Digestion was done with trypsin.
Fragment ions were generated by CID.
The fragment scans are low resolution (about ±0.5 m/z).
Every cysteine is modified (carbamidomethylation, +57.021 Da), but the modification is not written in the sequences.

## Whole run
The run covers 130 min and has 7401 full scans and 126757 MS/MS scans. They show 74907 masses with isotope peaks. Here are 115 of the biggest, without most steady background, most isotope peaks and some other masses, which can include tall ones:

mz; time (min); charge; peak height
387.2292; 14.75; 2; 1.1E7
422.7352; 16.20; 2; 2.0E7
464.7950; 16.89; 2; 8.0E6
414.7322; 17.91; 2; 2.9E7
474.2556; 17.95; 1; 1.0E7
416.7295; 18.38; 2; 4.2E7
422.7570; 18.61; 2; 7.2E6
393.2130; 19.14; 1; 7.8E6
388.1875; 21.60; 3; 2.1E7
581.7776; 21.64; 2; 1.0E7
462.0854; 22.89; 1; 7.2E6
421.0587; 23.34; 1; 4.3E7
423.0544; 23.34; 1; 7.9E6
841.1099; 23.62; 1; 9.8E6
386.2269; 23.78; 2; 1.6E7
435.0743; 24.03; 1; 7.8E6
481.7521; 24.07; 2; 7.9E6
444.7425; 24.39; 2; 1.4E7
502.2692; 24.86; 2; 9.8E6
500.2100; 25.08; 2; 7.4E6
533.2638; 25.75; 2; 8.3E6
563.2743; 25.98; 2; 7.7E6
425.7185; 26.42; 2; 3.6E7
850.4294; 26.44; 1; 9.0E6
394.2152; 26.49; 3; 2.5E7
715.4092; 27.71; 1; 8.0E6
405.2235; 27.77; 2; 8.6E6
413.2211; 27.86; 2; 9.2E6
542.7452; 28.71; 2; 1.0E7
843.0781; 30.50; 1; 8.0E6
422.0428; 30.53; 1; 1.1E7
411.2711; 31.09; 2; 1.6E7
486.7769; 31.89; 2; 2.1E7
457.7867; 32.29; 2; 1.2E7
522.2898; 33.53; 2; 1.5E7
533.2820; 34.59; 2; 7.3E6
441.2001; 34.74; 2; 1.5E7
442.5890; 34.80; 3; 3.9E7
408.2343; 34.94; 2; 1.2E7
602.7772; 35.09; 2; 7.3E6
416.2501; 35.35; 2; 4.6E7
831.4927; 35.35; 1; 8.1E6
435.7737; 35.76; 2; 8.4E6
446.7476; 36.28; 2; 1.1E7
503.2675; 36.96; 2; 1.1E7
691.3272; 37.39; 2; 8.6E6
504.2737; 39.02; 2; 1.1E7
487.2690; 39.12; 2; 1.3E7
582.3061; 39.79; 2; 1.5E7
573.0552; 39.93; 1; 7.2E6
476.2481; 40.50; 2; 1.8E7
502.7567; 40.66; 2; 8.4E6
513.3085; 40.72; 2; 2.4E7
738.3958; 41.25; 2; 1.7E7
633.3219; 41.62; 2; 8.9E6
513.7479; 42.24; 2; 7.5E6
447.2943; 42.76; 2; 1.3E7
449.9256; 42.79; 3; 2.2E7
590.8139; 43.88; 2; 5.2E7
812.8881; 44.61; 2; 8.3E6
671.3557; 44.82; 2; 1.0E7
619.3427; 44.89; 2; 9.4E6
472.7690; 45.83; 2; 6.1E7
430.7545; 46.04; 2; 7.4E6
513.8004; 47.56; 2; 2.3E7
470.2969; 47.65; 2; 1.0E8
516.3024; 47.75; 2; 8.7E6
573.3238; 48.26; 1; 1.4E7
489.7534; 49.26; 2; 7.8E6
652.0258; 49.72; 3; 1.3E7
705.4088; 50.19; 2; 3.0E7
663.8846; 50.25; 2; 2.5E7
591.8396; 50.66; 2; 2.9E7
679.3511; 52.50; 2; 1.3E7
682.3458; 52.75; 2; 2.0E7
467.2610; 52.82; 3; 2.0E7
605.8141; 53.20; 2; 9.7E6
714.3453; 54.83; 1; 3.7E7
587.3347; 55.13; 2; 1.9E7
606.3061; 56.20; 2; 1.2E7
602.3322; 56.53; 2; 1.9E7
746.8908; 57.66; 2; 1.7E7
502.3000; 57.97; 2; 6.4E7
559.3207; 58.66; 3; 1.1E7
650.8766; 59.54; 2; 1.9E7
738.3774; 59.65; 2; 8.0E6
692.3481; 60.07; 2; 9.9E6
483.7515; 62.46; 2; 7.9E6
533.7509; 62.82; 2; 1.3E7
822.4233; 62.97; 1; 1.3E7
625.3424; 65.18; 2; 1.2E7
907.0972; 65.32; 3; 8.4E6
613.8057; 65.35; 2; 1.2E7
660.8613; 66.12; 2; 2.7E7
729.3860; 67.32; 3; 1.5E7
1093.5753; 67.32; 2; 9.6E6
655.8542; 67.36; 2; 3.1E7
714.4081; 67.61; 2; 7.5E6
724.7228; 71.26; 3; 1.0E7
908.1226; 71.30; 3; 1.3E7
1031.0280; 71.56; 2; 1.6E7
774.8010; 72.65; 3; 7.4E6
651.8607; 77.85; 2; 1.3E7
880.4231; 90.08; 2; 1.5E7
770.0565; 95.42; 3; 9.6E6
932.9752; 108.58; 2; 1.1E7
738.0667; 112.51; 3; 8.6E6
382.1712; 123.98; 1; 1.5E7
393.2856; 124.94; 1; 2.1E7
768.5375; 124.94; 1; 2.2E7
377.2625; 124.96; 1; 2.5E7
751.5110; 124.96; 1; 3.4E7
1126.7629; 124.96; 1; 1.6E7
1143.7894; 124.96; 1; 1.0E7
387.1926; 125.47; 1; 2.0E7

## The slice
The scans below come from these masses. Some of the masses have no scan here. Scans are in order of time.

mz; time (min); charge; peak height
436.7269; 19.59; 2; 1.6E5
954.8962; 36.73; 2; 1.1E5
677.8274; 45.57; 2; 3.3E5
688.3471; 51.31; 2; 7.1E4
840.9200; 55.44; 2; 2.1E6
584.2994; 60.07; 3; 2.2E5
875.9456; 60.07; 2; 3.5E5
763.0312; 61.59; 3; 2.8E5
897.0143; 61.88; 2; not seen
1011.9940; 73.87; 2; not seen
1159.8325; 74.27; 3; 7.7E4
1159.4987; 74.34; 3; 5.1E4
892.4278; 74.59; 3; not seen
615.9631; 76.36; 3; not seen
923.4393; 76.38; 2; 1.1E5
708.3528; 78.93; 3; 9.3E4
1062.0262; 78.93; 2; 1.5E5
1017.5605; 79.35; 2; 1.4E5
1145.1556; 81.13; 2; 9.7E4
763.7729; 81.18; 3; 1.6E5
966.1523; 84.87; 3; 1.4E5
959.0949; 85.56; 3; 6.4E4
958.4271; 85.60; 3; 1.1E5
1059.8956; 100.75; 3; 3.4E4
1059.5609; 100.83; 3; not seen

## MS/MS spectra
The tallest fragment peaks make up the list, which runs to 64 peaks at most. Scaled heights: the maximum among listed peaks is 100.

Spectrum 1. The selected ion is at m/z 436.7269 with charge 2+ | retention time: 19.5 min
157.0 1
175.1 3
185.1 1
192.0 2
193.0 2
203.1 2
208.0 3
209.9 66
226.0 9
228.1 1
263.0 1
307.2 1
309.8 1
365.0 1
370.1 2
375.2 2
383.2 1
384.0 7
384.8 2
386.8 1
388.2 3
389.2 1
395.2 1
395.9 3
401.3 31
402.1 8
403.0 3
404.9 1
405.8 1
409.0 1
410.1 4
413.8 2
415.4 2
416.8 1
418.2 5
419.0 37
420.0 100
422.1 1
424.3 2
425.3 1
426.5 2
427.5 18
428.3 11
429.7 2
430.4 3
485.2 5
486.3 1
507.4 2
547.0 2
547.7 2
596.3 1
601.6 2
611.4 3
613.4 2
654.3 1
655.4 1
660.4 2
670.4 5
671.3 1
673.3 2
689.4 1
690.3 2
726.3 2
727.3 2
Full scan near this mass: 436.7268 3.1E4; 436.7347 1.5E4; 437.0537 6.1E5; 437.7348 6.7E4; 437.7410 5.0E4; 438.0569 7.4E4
Assigned peaks: 175.1 a2, 370.1 b5-18, 388.2 b5, 389.2 b5+i, 427.5 prec-18^2, 670.4 y7, 671.3 y7+i
Top hit: DSGGAPQLK
Chance of being right: 90%

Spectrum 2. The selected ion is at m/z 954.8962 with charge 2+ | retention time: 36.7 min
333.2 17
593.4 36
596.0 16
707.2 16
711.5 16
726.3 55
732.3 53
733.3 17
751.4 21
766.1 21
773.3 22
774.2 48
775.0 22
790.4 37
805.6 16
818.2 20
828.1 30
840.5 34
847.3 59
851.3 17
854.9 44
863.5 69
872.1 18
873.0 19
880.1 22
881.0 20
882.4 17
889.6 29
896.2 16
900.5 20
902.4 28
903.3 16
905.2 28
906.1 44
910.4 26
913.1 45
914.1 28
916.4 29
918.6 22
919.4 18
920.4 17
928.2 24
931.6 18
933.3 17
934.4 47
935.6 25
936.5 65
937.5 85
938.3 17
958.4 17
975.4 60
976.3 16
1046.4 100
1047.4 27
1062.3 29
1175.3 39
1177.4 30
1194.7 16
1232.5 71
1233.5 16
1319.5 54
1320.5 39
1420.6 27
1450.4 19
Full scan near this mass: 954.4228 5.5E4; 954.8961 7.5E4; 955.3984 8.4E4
Assigned peaks: 732.3 y6, 733.3 y6+i, 790.4 y14^2, 847.3 y7, 854.9 y15^2, 863.5 b8, 916.4 b9-18, 934.4 b9, 958.4 y8-17, 975.4 y8, 976.3 y8+i, 1046.4 y9, 1047.4 y9+i, 1062.3 b10, 1175.3 y10, 1177.4 b11, 1232.5 y11, 1233.5 y11+i, 1319.5 y12, 1320.5 y12+i, 1420.6 b13, 1450.4 y13
Top hit: SLEEMSGEAQDNEDQAR
Chance of being right: 99%

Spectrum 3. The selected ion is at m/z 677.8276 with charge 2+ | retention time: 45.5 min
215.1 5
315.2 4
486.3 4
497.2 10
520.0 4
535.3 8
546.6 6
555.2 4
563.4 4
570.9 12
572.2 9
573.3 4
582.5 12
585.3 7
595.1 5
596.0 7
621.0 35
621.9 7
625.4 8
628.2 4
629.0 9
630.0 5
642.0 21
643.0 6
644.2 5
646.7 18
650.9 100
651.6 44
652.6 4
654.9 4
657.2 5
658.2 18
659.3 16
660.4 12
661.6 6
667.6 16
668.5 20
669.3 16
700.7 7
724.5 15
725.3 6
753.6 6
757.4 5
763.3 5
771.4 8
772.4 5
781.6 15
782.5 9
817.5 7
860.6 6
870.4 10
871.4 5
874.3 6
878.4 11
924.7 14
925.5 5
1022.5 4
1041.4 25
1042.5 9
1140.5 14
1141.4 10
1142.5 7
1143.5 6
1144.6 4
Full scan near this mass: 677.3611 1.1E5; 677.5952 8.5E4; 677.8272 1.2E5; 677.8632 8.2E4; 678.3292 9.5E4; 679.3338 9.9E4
Assigned peaks: 215.1 b2, 315.2 y3-18, 535.3 y5, 570.9 y10^2, 763.3 y7, 878.4 y8, 1022.5 b9, 1041.4 y9, 1042.5 y9+i, 1140.5 y10, 1141.4 y10+i
Top hit: TLVYDDISDGTR
Chance of being right: 90%

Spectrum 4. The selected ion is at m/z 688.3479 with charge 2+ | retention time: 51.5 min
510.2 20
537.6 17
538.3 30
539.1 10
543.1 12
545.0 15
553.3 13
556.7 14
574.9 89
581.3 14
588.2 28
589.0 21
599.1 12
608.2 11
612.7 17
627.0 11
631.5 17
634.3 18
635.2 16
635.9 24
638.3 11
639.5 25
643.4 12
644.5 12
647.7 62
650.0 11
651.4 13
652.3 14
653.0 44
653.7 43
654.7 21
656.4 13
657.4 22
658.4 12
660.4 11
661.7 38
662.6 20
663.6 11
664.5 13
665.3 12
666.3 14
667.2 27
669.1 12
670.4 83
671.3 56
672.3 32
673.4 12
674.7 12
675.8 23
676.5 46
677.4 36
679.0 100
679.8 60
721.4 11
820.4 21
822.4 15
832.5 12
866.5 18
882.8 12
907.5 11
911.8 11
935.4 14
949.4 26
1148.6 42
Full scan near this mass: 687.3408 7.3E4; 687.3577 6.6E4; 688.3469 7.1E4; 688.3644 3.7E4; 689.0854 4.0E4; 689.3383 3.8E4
Assigned peaks: 510.2 y4, 538.3 b5-18, 539.1 b5-18+i, 653.0 y10^2, 657.4 y5, 658.4 y5+i, 679.0 prec-18^2, 820.4 y6, 866.5 b7, 949.4 y7
Top hit: AELLEYFPEHK
Chance of being right: 99%

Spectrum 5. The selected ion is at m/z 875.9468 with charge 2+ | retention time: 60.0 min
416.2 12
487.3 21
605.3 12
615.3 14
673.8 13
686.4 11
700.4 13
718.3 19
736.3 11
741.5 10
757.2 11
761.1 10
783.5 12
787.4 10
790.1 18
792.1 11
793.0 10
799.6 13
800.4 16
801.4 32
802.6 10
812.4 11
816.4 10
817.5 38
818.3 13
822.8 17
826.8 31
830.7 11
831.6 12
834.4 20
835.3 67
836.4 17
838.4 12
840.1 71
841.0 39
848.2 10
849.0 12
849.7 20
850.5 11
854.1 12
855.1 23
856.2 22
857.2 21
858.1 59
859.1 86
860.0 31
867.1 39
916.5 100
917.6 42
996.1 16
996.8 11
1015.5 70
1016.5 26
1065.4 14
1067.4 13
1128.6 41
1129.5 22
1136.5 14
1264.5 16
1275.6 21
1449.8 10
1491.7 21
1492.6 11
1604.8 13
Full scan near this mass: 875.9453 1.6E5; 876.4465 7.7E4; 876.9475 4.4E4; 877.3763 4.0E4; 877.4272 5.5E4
Assigned peaks: 416.2 y4, 487.3 y5, 605.3 b6-18, 615.3 y6, 686.4 y7, 718.3 b7-18, 736.3 b7, 783.5 y8-18, 790.1 y15^2, 801.4 y8, 802.6 y8+i, 835.3 b8, 836.4 b8+i, 867.1 prec-18^2, 916.5 y9, 917.6 y9+i, 1015.5 y10, 1016.5 y10+i, 1065.4 b10, 1128.6 y11, 1129.5 y11+i, 1136.5 b11, 1264.5 b12, 1275.6 y12, 1449.8 y14, 1491.7 b15, 1492.6 b15+i, 1604.8 b16
Top hit: TAESSFLVDDAQAGVLK
Chance of being right: 99%

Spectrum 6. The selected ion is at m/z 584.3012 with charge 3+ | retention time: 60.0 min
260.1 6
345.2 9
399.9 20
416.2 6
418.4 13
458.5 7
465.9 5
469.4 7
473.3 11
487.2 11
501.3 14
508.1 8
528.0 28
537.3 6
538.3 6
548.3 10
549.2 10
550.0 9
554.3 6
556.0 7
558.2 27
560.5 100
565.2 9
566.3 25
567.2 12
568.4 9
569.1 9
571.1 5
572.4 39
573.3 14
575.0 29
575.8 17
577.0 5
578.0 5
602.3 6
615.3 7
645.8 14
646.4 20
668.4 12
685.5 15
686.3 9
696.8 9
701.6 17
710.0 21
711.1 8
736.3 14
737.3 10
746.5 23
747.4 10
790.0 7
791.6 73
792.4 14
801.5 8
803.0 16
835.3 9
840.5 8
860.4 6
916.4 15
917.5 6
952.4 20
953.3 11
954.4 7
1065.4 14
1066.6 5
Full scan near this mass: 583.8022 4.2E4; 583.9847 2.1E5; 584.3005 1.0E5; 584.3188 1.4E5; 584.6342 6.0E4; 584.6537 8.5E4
Same neutral mass as scan 5, at another charge and at about the same time. Shared peaks include scan 5's b8, b10, y4, y5, y6, y8, y9 and y15^2.
Assigned peaks: 260.1 y2, 416.2 y4, 418.4 b8^2, 458.5 y9^2, 487.2 y5, 508.1 y10^2, 565.2 y11^2, 569.1 b11^2, 615.3 y6, 668.4 b13^2 or y7-18, 696.8 b14^2, 736.3 b7, 746.5 b15^2, 790.0 y15^2, 801.5 y8, 803.0 b16^2, 835.3 b8, 916.4 y9, 917.5 y9+i, 1065.4 b10, 1066.6 b10+i
Top hit: TAESSFLVDDAQAGVLK
Chance of being right: 90%

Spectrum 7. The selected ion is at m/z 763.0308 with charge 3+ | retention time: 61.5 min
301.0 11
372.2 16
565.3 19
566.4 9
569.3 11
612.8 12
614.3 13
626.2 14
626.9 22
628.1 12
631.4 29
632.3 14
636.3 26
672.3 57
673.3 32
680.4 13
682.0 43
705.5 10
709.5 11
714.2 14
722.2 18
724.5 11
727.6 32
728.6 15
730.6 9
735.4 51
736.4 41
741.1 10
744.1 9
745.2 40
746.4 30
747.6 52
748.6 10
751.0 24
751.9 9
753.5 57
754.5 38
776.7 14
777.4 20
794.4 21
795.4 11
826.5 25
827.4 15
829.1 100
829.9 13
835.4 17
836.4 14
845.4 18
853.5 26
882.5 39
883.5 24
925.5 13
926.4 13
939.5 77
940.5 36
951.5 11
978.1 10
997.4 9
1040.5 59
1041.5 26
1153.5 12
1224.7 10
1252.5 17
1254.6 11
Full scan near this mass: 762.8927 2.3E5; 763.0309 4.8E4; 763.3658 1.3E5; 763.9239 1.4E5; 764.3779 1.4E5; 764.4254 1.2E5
Assigned peaks: 565.3 y5, 566.4 y5+i, 614.3 b6-17, 631.4 b6, 632.3 b6+i, 636.3 y6, 682.0 y15^2, 727.6 b15^2, 735.4 y7, 747.6 y16^2, 794.4 b7, 795.4 b7+i, 826.5 b17^2, 829.1 y17^2, 925.5 b8, 978.1 y20^2
Top hit: GFQQGLYMGN[Deamidated]GGGANVVAPGYTK
Chance of being right: 55%
Also possible: GFQQGLYMGNGGGAN[Deamidated]VVAPGYTK - 30%; something unlisted - 15%
The peaks do not settle the modification site.

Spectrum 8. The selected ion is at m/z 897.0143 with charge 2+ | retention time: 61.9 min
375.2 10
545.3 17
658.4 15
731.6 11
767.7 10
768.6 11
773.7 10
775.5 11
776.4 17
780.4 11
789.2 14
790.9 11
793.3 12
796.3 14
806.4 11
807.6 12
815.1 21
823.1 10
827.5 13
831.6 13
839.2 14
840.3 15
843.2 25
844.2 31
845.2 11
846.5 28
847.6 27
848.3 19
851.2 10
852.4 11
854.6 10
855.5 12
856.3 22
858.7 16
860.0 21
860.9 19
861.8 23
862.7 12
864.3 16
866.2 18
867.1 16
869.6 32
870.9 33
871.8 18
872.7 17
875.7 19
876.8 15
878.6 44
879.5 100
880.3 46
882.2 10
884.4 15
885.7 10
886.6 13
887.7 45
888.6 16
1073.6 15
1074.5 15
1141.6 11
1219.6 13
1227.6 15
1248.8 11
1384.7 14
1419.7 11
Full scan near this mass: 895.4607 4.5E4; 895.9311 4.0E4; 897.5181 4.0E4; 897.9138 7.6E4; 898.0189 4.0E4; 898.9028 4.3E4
Assigned peaks: 375.2 y3, 545.3 y5, 658.4 y6, 780.4 b7, 885.7 y8, 887.7 prec-18^2, 1141.6 y10, 1248.8 b11, 1384.7 y12
Top hit: IPVVNEQQQVIGIVTR
Chance of being right: 90%

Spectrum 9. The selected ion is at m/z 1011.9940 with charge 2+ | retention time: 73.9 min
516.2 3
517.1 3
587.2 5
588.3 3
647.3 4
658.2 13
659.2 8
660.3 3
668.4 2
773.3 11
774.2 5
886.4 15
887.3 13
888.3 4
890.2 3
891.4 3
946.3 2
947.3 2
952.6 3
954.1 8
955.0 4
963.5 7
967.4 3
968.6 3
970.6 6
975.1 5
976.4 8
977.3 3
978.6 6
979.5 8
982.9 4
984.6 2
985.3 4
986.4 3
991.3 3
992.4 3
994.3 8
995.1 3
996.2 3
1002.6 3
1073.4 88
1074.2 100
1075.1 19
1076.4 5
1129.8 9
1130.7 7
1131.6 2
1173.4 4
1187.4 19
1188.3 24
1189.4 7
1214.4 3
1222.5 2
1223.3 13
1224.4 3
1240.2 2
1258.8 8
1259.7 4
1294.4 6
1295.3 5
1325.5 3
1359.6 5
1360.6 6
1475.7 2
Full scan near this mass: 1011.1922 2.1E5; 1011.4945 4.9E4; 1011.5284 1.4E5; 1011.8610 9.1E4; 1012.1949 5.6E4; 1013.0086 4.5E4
Assigned peaks: 963.5 y9, 1076.4 y10
Top hit: FLSVTDPSVLADGGDMEIR picked at isotope +1
Chance of being right: 40%
Also possible: something unlisted - 60%

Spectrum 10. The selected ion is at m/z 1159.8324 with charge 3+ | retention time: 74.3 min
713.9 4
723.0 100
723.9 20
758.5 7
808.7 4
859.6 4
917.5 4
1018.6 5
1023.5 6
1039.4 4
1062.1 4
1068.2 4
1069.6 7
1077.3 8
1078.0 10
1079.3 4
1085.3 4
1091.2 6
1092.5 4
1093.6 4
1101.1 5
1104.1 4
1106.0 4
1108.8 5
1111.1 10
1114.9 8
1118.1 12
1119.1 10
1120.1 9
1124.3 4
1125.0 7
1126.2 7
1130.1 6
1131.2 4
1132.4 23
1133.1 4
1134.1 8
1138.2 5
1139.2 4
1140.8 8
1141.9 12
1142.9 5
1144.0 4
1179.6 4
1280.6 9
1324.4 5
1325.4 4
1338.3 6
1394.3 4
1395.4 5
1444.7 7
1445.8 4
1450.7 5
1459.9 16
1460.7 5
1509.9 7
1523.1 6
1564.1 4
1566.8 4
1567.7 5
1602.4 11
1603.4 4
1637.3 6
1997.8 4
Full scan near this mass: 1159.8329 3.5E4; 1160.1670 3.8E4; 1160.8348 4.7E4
Assigned peaks: 723.0 y14^2, 758.5 y15^2, 859.6 y17^2, 1179.6 y11, 1395.4 y26^2, 1444.7 y14, 1445.8 y14+i, 1459.9 y27^2, 1566.8 y29^2, 1602.4 y30^2
Top hit: SWADVEDDDDDDYFATTAPPAPIWGNDHAAAK picked at isotope +1
Chance of being right: 90%

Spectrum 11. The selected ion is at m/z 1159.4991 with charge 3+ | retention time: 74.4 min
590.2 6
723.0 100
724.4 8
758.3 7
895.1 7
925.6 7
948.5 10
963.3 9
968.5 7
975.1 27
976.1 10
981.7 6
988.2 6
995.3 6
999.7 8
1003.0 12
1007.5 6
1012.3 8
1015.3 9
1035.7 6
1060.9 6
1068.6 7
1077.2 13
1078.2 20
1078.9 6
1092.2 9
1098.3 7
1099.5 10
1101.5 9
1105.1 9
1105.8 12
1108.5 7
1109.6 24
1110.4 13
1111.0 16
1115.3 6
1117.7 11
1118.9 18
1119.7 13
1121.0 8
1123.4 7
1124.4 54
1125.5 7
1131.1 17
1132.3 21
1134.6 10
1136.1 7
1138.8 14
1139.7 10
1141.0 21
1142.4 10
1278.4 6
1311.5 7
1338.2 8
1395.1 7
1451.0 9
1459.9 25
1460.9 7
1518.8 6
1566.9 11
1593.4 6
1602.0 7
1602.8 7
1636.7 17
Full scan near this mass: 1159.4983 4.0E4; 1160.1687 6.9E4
Assigned peaks: 723.0 y14^2, 895.1 y18^2, 968.5 y19^2, 1015.3 b9-18, 1068.6 y30^3, 1105.1 b20-18^2, 1395.1 y26^2, 1459.9 y27^2, 1566.9 y29^2, 1593.4 y30-18^2
Top hit: SWADVEDDDDDDYFATTAPPAPIWGNDHAAAK
Chance of being right: 90%

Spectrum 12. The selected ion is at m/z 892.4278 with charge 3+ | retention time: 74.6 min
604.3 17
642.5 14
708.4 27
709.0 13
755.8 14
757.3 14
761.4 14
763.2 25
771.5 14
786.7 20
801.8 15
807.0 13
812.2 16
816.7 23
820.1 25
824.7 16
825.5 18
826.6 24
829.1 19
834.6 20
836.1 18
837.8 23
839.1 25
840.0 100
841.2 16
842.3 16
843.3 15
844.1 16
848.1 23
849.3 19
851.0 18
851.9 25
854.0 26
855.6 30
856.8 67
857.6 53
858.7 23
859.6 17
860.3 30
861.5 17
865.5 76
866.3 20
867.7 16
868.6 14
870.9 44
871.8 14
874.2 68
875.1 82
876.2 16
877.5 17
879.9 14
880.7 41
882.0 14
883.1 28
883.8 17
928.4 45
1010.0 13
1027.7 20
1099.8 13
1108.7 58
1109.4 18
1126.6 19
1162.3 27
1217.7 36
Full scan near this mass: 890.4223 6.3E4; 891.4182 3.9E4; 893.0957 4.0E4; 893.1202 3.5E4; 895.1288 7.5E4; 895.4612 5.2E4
Assigned peaks: no ion series assigned
Top hit: no reliable match

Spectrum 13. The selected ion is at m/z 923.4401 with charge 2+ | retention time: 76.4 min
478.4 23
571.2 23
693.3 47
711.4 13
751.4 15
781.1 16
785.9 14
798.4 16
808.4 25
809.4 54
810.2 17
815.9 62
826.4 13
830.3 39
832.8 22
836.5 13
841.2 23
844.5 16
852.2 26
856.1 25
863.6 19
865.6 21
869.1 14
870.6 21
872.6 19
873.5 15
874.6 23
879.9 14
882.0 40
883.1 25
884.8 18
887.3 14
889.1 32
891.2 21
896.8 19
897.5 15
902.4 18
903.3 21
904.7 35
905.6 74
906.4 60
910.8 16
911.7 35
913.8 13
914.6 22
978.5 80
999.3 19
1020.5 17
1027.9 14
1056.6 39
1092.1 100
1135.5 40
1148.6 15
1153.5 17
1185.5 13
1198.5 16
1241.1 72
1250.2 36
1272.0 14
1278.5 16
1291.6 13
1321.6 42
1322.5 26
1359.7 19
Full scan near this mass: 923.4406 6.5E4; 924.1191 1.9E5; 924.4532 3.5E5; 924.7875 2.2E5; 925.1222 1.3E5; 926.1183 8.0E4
Assigned peaks: 693.3 y5, 711.4 b7, 781.1 y13^2, 808.4 y6, 809.4 y14^2, 826.4 b8, 903.3 y7-18, 914.6 prec-18^2, 1020.5 y8, 1135.5 y9, 1153.5 b11, 1321.6 y10, 1322.5 y10+i
Top hit: VEGPAAWDVLDNFEQR
Chance of being right: 99%

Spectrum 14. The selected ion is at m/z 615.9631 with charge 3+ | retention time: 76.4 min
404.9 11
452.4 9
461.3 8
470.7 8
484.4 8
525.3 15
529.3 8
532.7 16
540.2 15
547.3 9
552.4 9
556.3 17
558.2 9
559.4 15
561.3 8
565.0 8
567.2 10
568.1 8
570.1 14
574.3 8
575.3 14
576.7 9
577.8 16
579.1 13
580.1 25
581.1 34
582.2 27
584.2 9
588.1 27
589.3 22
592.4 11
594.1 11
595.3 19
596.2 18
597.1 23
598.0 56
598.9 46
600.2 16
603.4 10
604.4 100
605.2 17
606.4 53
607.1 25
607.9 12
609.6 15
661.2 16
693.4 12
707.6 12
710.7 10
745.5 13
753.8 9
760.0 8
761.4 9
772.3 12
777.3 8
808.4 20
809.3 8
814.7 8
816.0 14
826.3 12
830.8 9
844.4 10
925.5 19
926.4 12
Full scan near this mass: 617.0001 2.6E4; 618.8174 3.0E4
Same neutral mass as scan 13, in a different charge state and at about the same time. The peaks in common include scan 13's b8, y5 and y6.
Assigned peaks: 461.3 y7^2, 525.3 b6, 693.4 y5, 808.4 y6, 809.3 y6+i, 826.3 b8, 925.5 b9, 926.4 b9+i
Top hit: VEGPAAWDVLDNFEQR
Chance of being right: 90%

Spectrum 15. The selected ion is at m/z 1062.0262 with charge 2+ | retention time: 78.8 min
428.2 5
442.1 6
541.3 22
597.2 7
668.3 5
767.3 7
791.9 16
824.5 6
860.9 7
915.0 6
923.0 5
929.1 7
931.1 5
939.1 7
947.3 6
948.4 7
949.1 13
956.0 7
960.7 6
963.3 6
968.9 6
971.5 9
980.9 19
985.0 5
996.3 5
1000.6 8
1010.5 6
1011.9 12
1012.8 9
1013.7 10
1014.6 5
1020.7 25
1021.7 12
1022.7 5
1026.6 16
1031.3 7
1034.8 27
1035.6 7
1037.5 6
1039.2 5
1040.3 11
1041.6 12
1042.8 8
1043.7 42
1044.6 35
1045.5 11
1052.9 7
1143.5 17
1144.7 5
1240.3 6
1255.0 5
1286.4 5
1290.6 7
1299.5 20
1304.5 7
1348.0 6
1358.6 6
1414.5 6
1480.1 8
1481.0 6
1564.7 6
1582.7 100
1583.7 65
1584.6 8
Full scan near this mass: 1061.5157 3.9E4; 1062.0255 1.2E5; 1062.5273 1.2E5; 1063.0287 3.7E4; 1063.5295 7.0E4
Assigned peaks: 442.1 b4, 541.3 b5, 597.2 y5, 668.3 y6, 767.3 y7, 791.9 y15^2, 824.5 b8, 956.0 y18^2, 963.3 b10-17, 1143.5 y10, 1299.5 y12, 1564.7 y15-18, 1582.7 y15
Top hit: VIDNVPADGVVNYVAGDMFK
Chance of being right: 99%

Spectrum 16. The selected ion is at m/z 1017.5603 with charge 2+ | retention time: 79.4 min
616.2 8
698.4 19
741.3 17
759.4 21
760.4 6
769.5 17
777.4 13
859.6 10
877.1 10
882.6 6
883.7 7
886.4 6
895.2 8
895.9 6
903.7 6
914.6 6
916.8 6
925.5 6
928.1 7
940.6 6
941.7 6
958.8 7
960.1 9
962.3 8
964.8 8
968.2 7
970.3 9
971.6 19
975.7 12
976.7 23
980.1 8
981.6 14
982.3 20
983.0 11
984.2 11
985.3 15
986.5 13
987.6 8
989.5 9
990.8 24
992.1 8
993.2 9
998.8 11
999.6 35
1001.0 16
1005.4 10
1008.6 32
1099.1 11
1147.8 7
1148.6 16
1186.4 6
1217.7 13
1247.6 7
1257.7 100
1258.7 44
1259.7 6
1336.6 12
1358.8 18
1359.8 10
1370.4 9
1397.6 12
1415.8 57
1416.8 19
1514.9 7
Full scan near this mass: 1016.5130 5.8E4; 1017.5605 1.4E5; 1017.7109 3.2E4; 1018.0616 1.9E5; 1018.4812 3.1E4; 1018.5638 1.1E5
Assigned peaks: 698.4 y6, 759.4 b8-18, 769.5 y7, 777.4 b8, 882.6 y8, 925.5 y17^2, 989.5 b10, 1008.6 prec-18^2, 1247.6 b12-18, 1257.7 y11, 1258.7 y11+i, 1336.6 b13, 1358.8 y12, 1359.8 y12+i, 1415.8 y13, 1416.8 y13+i, 1514.9 y14
Top hit: LAFSTVGTPDYIAPEVLLK
Chance of being right: 99%

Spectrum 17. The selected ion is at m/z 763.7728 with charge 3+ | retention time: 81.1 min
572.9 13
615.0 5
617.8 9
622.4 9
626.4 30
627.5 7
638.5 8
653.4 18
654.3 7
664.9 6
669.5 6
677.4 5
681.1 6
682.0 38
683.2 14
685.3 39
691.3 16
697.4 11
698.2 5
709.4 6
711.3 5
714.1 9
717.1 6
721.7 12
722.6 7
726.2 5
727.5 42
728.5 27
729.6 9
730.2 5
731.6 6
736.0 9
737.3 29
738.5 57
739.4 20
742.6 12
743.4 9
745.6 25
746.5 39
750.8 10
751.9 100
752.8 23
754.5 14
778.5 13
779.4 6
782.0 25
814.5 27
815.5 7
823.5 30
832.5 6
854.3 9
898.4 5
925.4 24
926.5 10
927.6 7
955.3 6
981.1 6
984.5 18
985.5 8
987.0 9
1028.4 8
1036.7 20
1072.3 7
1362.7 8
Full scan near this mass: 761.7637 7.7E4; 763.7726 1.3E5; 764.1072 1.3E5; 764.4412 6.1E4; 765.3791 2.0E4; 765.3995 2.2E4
Assigned peaks: 617.8 b12^2, 626.4 y6, 627.5 y6+i, 653.4 b13^2, 682.0 b14^2, 727.5 y7, 738.5 b15^2, 754.5 y16^2, 782.0 b16^2, 814.5 y8, 815.5 y8+i, 823.5 b17-18^2, 832.5 b17^2, 854.3 b8, 925.4 b9, 926.5 b9+i, 984.5 y10, 985.5 y10+i, 987.0 b20^2, 1362.7 b14
Top hit: LSPQLDEAAPVLAGLSTPIVVAK
Chance of being right: 90%

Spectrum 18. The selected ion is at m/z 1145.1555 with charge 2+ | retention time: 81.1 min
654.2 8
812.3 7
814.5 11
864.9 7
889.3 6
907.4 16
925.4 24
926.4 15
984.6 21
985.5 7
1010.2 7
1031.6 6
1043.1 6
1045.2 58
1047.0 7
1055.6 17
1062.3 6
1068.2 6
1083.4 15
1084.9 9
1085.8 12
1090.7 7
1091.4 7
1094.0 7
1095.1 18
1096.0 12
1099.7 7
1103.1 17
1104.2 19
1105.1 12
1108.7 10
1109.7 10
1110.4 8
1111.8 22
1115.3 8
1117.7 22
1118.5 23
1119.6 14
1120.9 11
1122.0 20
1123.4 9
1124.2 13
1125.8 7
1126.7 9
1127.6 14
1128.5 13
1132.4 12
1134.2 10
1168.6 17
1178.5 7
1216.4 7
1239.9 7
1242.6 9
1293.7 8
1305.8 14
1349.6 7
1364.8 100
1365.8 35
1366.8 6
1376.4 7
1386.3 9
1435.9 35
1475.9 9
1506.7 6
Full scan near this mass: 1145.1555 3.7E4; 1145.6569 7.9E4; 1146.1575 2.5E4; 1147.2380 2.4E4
The same neutral mass as scan 17, in a different charge state and at about the same time. Recurring here: that scan's b9, y8 and y10.
Assigned peaks: 654.2 b6, 814.5 y8, 907.4 b9-18, 925.4 b9, 926.4 b9+i, 984.6 y10, 985.5 y10+i, 1045.2 y21^2, 1055.6 y11, 1168.6 y12, 1305.8 b13, 1364.8 y14, 1365.8 y14+i, 1435.9 y15, 1475.9 b15
Top hit: LSPQLDEAAPVLAGLSTPIVVAK
Chance of being right: 90%

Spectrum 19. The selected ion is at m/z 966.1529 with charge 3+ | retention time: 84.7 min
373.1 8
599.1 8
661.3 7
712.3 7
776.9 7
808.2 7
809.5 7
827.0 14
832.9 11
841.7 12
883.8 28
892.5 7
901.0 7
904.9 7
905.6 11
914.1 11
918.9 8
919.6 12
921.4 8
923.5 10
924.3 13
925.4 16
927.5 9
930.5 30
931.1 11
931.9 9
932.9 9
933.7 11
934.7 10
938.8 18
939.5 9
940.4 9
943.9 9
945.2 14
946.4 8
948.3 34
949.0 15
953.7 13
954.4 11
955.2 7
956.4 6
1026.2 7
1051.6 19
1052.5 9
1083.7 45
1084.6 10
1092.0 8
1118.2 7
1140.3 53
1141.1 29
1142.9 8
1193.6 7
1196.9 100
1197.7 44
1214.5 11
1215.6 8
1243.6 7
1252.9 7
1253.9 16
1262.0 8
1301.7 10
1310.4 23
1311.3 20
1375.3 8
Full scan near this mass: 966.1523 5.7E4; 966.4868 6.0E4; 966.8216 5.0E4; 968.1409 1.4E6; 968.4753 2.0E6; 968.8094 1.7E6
Assigned peaks: 373.1 b3-18, 661.3 y6, 712.3 b6-18, 827.0 y15^2, 841.7 b15^2, 883.8 y16^2, 914.1 b16-18^2, 918.9 y17^2, 923.5 y8, 1026.2 y19^2, 1051.6 y10, 1052.5 y10+i, 1083.7 y20^2, 1118.2 b20^2, 1140.3 y21^2, 1196.9 y22^2, 1214.5 y11, 1215.6 y11+i, 1243.6 b11, 1301.7 y12, 1310.4 y24^2
Top hit: EFNIILDDVAITHLSYGADFSQAVEK picked at isotope +1
Chance of being right: 99%

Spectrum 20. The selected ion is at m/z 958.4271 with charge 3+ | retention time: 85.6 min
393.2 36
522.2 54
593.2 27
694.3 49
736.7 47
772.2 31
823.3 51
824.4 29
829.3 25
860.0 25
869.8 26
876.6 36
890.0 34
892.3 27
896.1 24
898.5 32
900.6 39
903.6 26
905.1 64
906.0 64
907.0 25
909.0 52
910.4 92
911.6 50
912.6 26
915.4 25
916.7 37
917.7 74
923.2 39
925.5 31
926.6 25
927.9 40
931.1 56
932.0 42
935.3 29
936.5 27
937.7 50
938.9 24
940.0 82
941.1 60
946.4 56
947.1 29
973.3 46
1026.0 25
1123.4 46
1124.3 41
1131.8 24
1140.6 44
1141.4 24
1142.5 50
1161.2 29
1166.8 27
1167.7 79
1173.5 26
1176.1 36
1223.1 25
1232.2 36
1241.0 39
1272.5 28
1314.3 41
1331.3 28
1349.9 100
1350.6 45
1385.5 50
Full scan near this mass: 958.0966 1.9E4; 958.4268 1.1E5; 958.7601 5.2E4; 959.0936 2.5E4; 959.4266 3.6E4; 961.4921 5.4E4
Assigned peaks: 393.2 y3, 522.2 y4, 593.2 y5, 694.3 y6, 823.3 y7, 824.4 y7+i, 892.3 y8-18, 910.4 y8, 911.6 y8+i, 925.5 b17^2, 1140.6 b21^2, 1176.1 b22^2, 1241.0 b23^2, 1272.5 b12, 1314.3 b24^2, 1349.9 b25^2, 1385.5 b13
Top hit: VSCYVSDDGSAMLTFESLSETAEFAR picked at isotope +1
Chance of being right: 90%

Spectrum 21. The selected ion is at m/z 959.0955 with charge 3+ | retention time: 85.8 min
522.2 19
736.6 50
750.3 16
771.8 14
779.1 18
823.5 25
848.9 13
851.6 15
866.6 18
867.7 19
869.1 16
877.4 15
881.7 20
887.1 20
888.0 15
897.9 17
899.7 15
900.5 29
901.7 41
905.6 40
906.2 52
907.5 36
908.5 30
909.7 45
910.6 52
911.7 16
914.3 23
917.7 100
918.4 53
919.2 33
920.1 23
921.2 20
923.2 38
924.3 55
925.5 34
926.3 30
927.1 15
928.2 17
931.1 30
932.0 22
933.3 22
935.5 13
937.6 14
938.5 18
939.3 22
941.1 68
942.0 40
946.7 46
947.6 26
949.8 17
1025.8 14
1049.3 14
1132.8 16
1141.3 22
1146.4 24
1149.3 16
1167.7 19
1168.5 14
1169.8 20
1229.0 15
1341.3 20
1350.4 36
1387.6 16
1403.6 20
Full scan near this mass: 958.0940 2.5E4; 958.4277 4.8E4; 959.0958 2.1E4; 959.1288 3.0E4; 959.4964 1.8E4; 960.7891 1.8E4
Assigned peaks: 823.5 y7, 866.6 y15^2, 910.6 y8, 911.7 y8+i, 1025.8 b19^2, 1132.8 y21^2, 1387.6 y25^2
Top hit: VSCYVSDDGSAMLTFESLSETAEFAR picked at isotope +3
Chance of being right: 80%
Also possible: something unlisted - 20%

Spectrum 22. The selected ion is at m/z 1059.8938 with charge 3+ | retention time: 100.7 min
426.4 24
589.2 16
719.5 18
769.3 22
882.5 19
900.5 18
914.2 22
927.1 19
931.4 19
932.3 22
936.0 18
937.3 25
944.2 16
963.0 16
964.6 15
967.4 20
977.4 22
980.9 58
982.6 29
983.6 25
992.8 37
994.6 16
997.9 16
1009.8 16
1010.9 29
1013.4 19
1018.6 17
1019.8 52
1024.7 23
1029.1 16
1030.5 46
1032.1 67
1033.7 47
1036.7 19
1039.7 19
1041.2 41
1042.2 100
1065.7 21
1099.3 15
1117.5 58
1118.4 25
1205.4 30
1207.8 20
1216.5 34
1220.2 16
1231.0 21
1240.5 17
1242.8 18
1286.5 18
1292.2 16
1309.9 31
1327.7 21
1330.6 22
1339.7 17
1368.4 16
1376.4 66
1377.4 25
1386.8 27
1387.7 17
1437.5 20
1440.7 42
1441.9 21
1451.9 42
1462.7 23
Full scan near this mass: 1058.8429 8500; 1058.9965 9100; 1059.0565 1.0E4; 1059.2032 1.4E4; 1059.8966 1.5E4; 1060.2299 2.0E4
Assigned peaks: 426.4 b4, 769.3 b7, 882.5 b8, 931.4 y8, 980.9 b19^2, 1019.8 y19^2, 1030.5 b20^2, 1117.5 y10, 1118.4 y10+i, 1216.5 y11, 1231.0 b24^2, 1240.5 b12, 1327.7 b13 or y25^2, 1376.4 y26^2, 1440.7 b14, 1451.9 b28^2
Top hit: IVNVPFVIADATSLTQAGYVGEDVESILQK picked at isotope +1
Chance of being right: 90%

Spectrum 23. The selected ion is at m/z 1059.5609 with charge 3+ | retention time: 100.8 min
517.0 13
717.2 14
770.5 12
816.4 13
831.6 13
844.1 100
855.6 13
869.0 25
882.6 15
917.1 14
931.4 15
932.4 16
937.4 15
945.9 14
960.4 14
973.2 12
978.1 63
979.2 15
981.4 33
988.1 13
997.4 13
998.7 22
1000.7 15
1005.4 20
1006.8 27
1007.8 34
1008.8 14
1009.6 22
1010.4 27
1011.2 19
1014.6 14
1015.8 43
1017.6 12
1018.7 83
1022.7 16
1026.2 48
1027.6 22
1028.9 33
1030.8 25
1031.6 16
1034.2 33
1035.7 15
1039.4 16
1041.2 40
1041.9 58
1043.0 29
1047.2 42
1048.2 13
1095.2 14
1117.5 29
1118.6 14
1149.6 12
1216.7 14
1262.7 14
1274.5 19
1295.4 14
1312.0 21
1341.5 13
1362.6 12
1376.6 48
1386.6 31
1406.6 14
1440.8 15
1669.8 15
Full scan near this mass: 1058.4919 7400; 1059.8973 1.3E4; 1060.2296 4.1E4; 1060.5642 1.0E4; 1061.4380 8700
Assigned peaks: 717.2 y6, 816.4 y7, 869.0 y16^2, 882.6 b8, 931.4 y8, 981.4 b19^2, 1030.8 b20^2, 1117.5 y10, 1118.6 y10+i, 1216.7 y11, 1295.4 b25^2, 1362.6 y12-17, 1376.6 y26^2, 1440.8 b14, 1669.8 b16
Top hit: IVNVPFVIADATSLTQAGYVGEDVESILQK
Chance of being right: 90%

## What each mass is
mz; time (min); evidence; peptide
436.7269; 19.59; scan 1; DSGGAPQLK
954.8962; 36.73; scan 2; SLEEMSGEAQDNEDQAR
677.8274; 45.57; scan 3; TLVYDDISDGTR
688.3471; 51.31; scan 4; AELLEYFPEHK
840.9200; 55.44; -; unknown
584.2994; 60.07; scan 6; TAESSFLVDDAQAGVLK
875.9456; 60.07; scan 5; TAESSFLVDDAQAGVLK
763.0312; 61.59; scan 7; GFQQGLYMGN[Deamidated]GGGANVVAPGYTK (site uncertain)
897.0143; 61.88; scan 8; IPVVNEQQQVIGIVTR
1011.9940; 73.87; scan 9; FLSVTDPSVLADGGDMEIR picked at isotope +1 (only a guess)
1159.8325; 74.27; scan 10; SWADVEDDDDDDYFATTAPPAPIWGNDHAAAK picked at isotope +1
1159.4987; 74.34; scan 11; SWADVEDDDDDDYFATTAPPAPIWGNDHAAAK
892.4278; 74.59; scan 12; unknown
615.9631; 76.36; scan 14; VEGPAAWDVLDNFEQR
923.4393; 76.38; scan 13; VEGPAAWDVLDNFEQR
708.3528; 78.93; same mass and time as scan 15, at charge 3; VIDNVPADGVVNYVAGDMFK
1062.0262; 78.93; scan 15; VIDNVPADGVVNYVAGDMFK
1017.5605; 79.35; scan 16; LAFSTVGTPDYIAPEVLLK
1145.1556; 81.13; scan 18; LSPQLDEAAPVLAGLSTPIVVAK
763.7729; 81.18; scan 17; LSPQLDEAAPVLAGLSTPIVVAK
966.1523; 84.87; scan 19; EFNIILDDVAITHLSYGADFSQAVEK picked at isotope +1
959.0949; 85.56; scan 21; VSCYVSDDGSAMLTFESLSETAEFAR picked at isotope +3 (uncertain)
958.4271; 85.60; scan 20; VSCYVSDDGSAMLTFESLSETAEFAR picked at isotope +1
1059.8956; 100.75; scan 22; IVNVPFVIADATSLTQAGYVGEDVESILQK picked at isotope +1
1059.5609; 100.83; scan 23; IVNVPFVIADATSLTQAGYVGEDVESILQK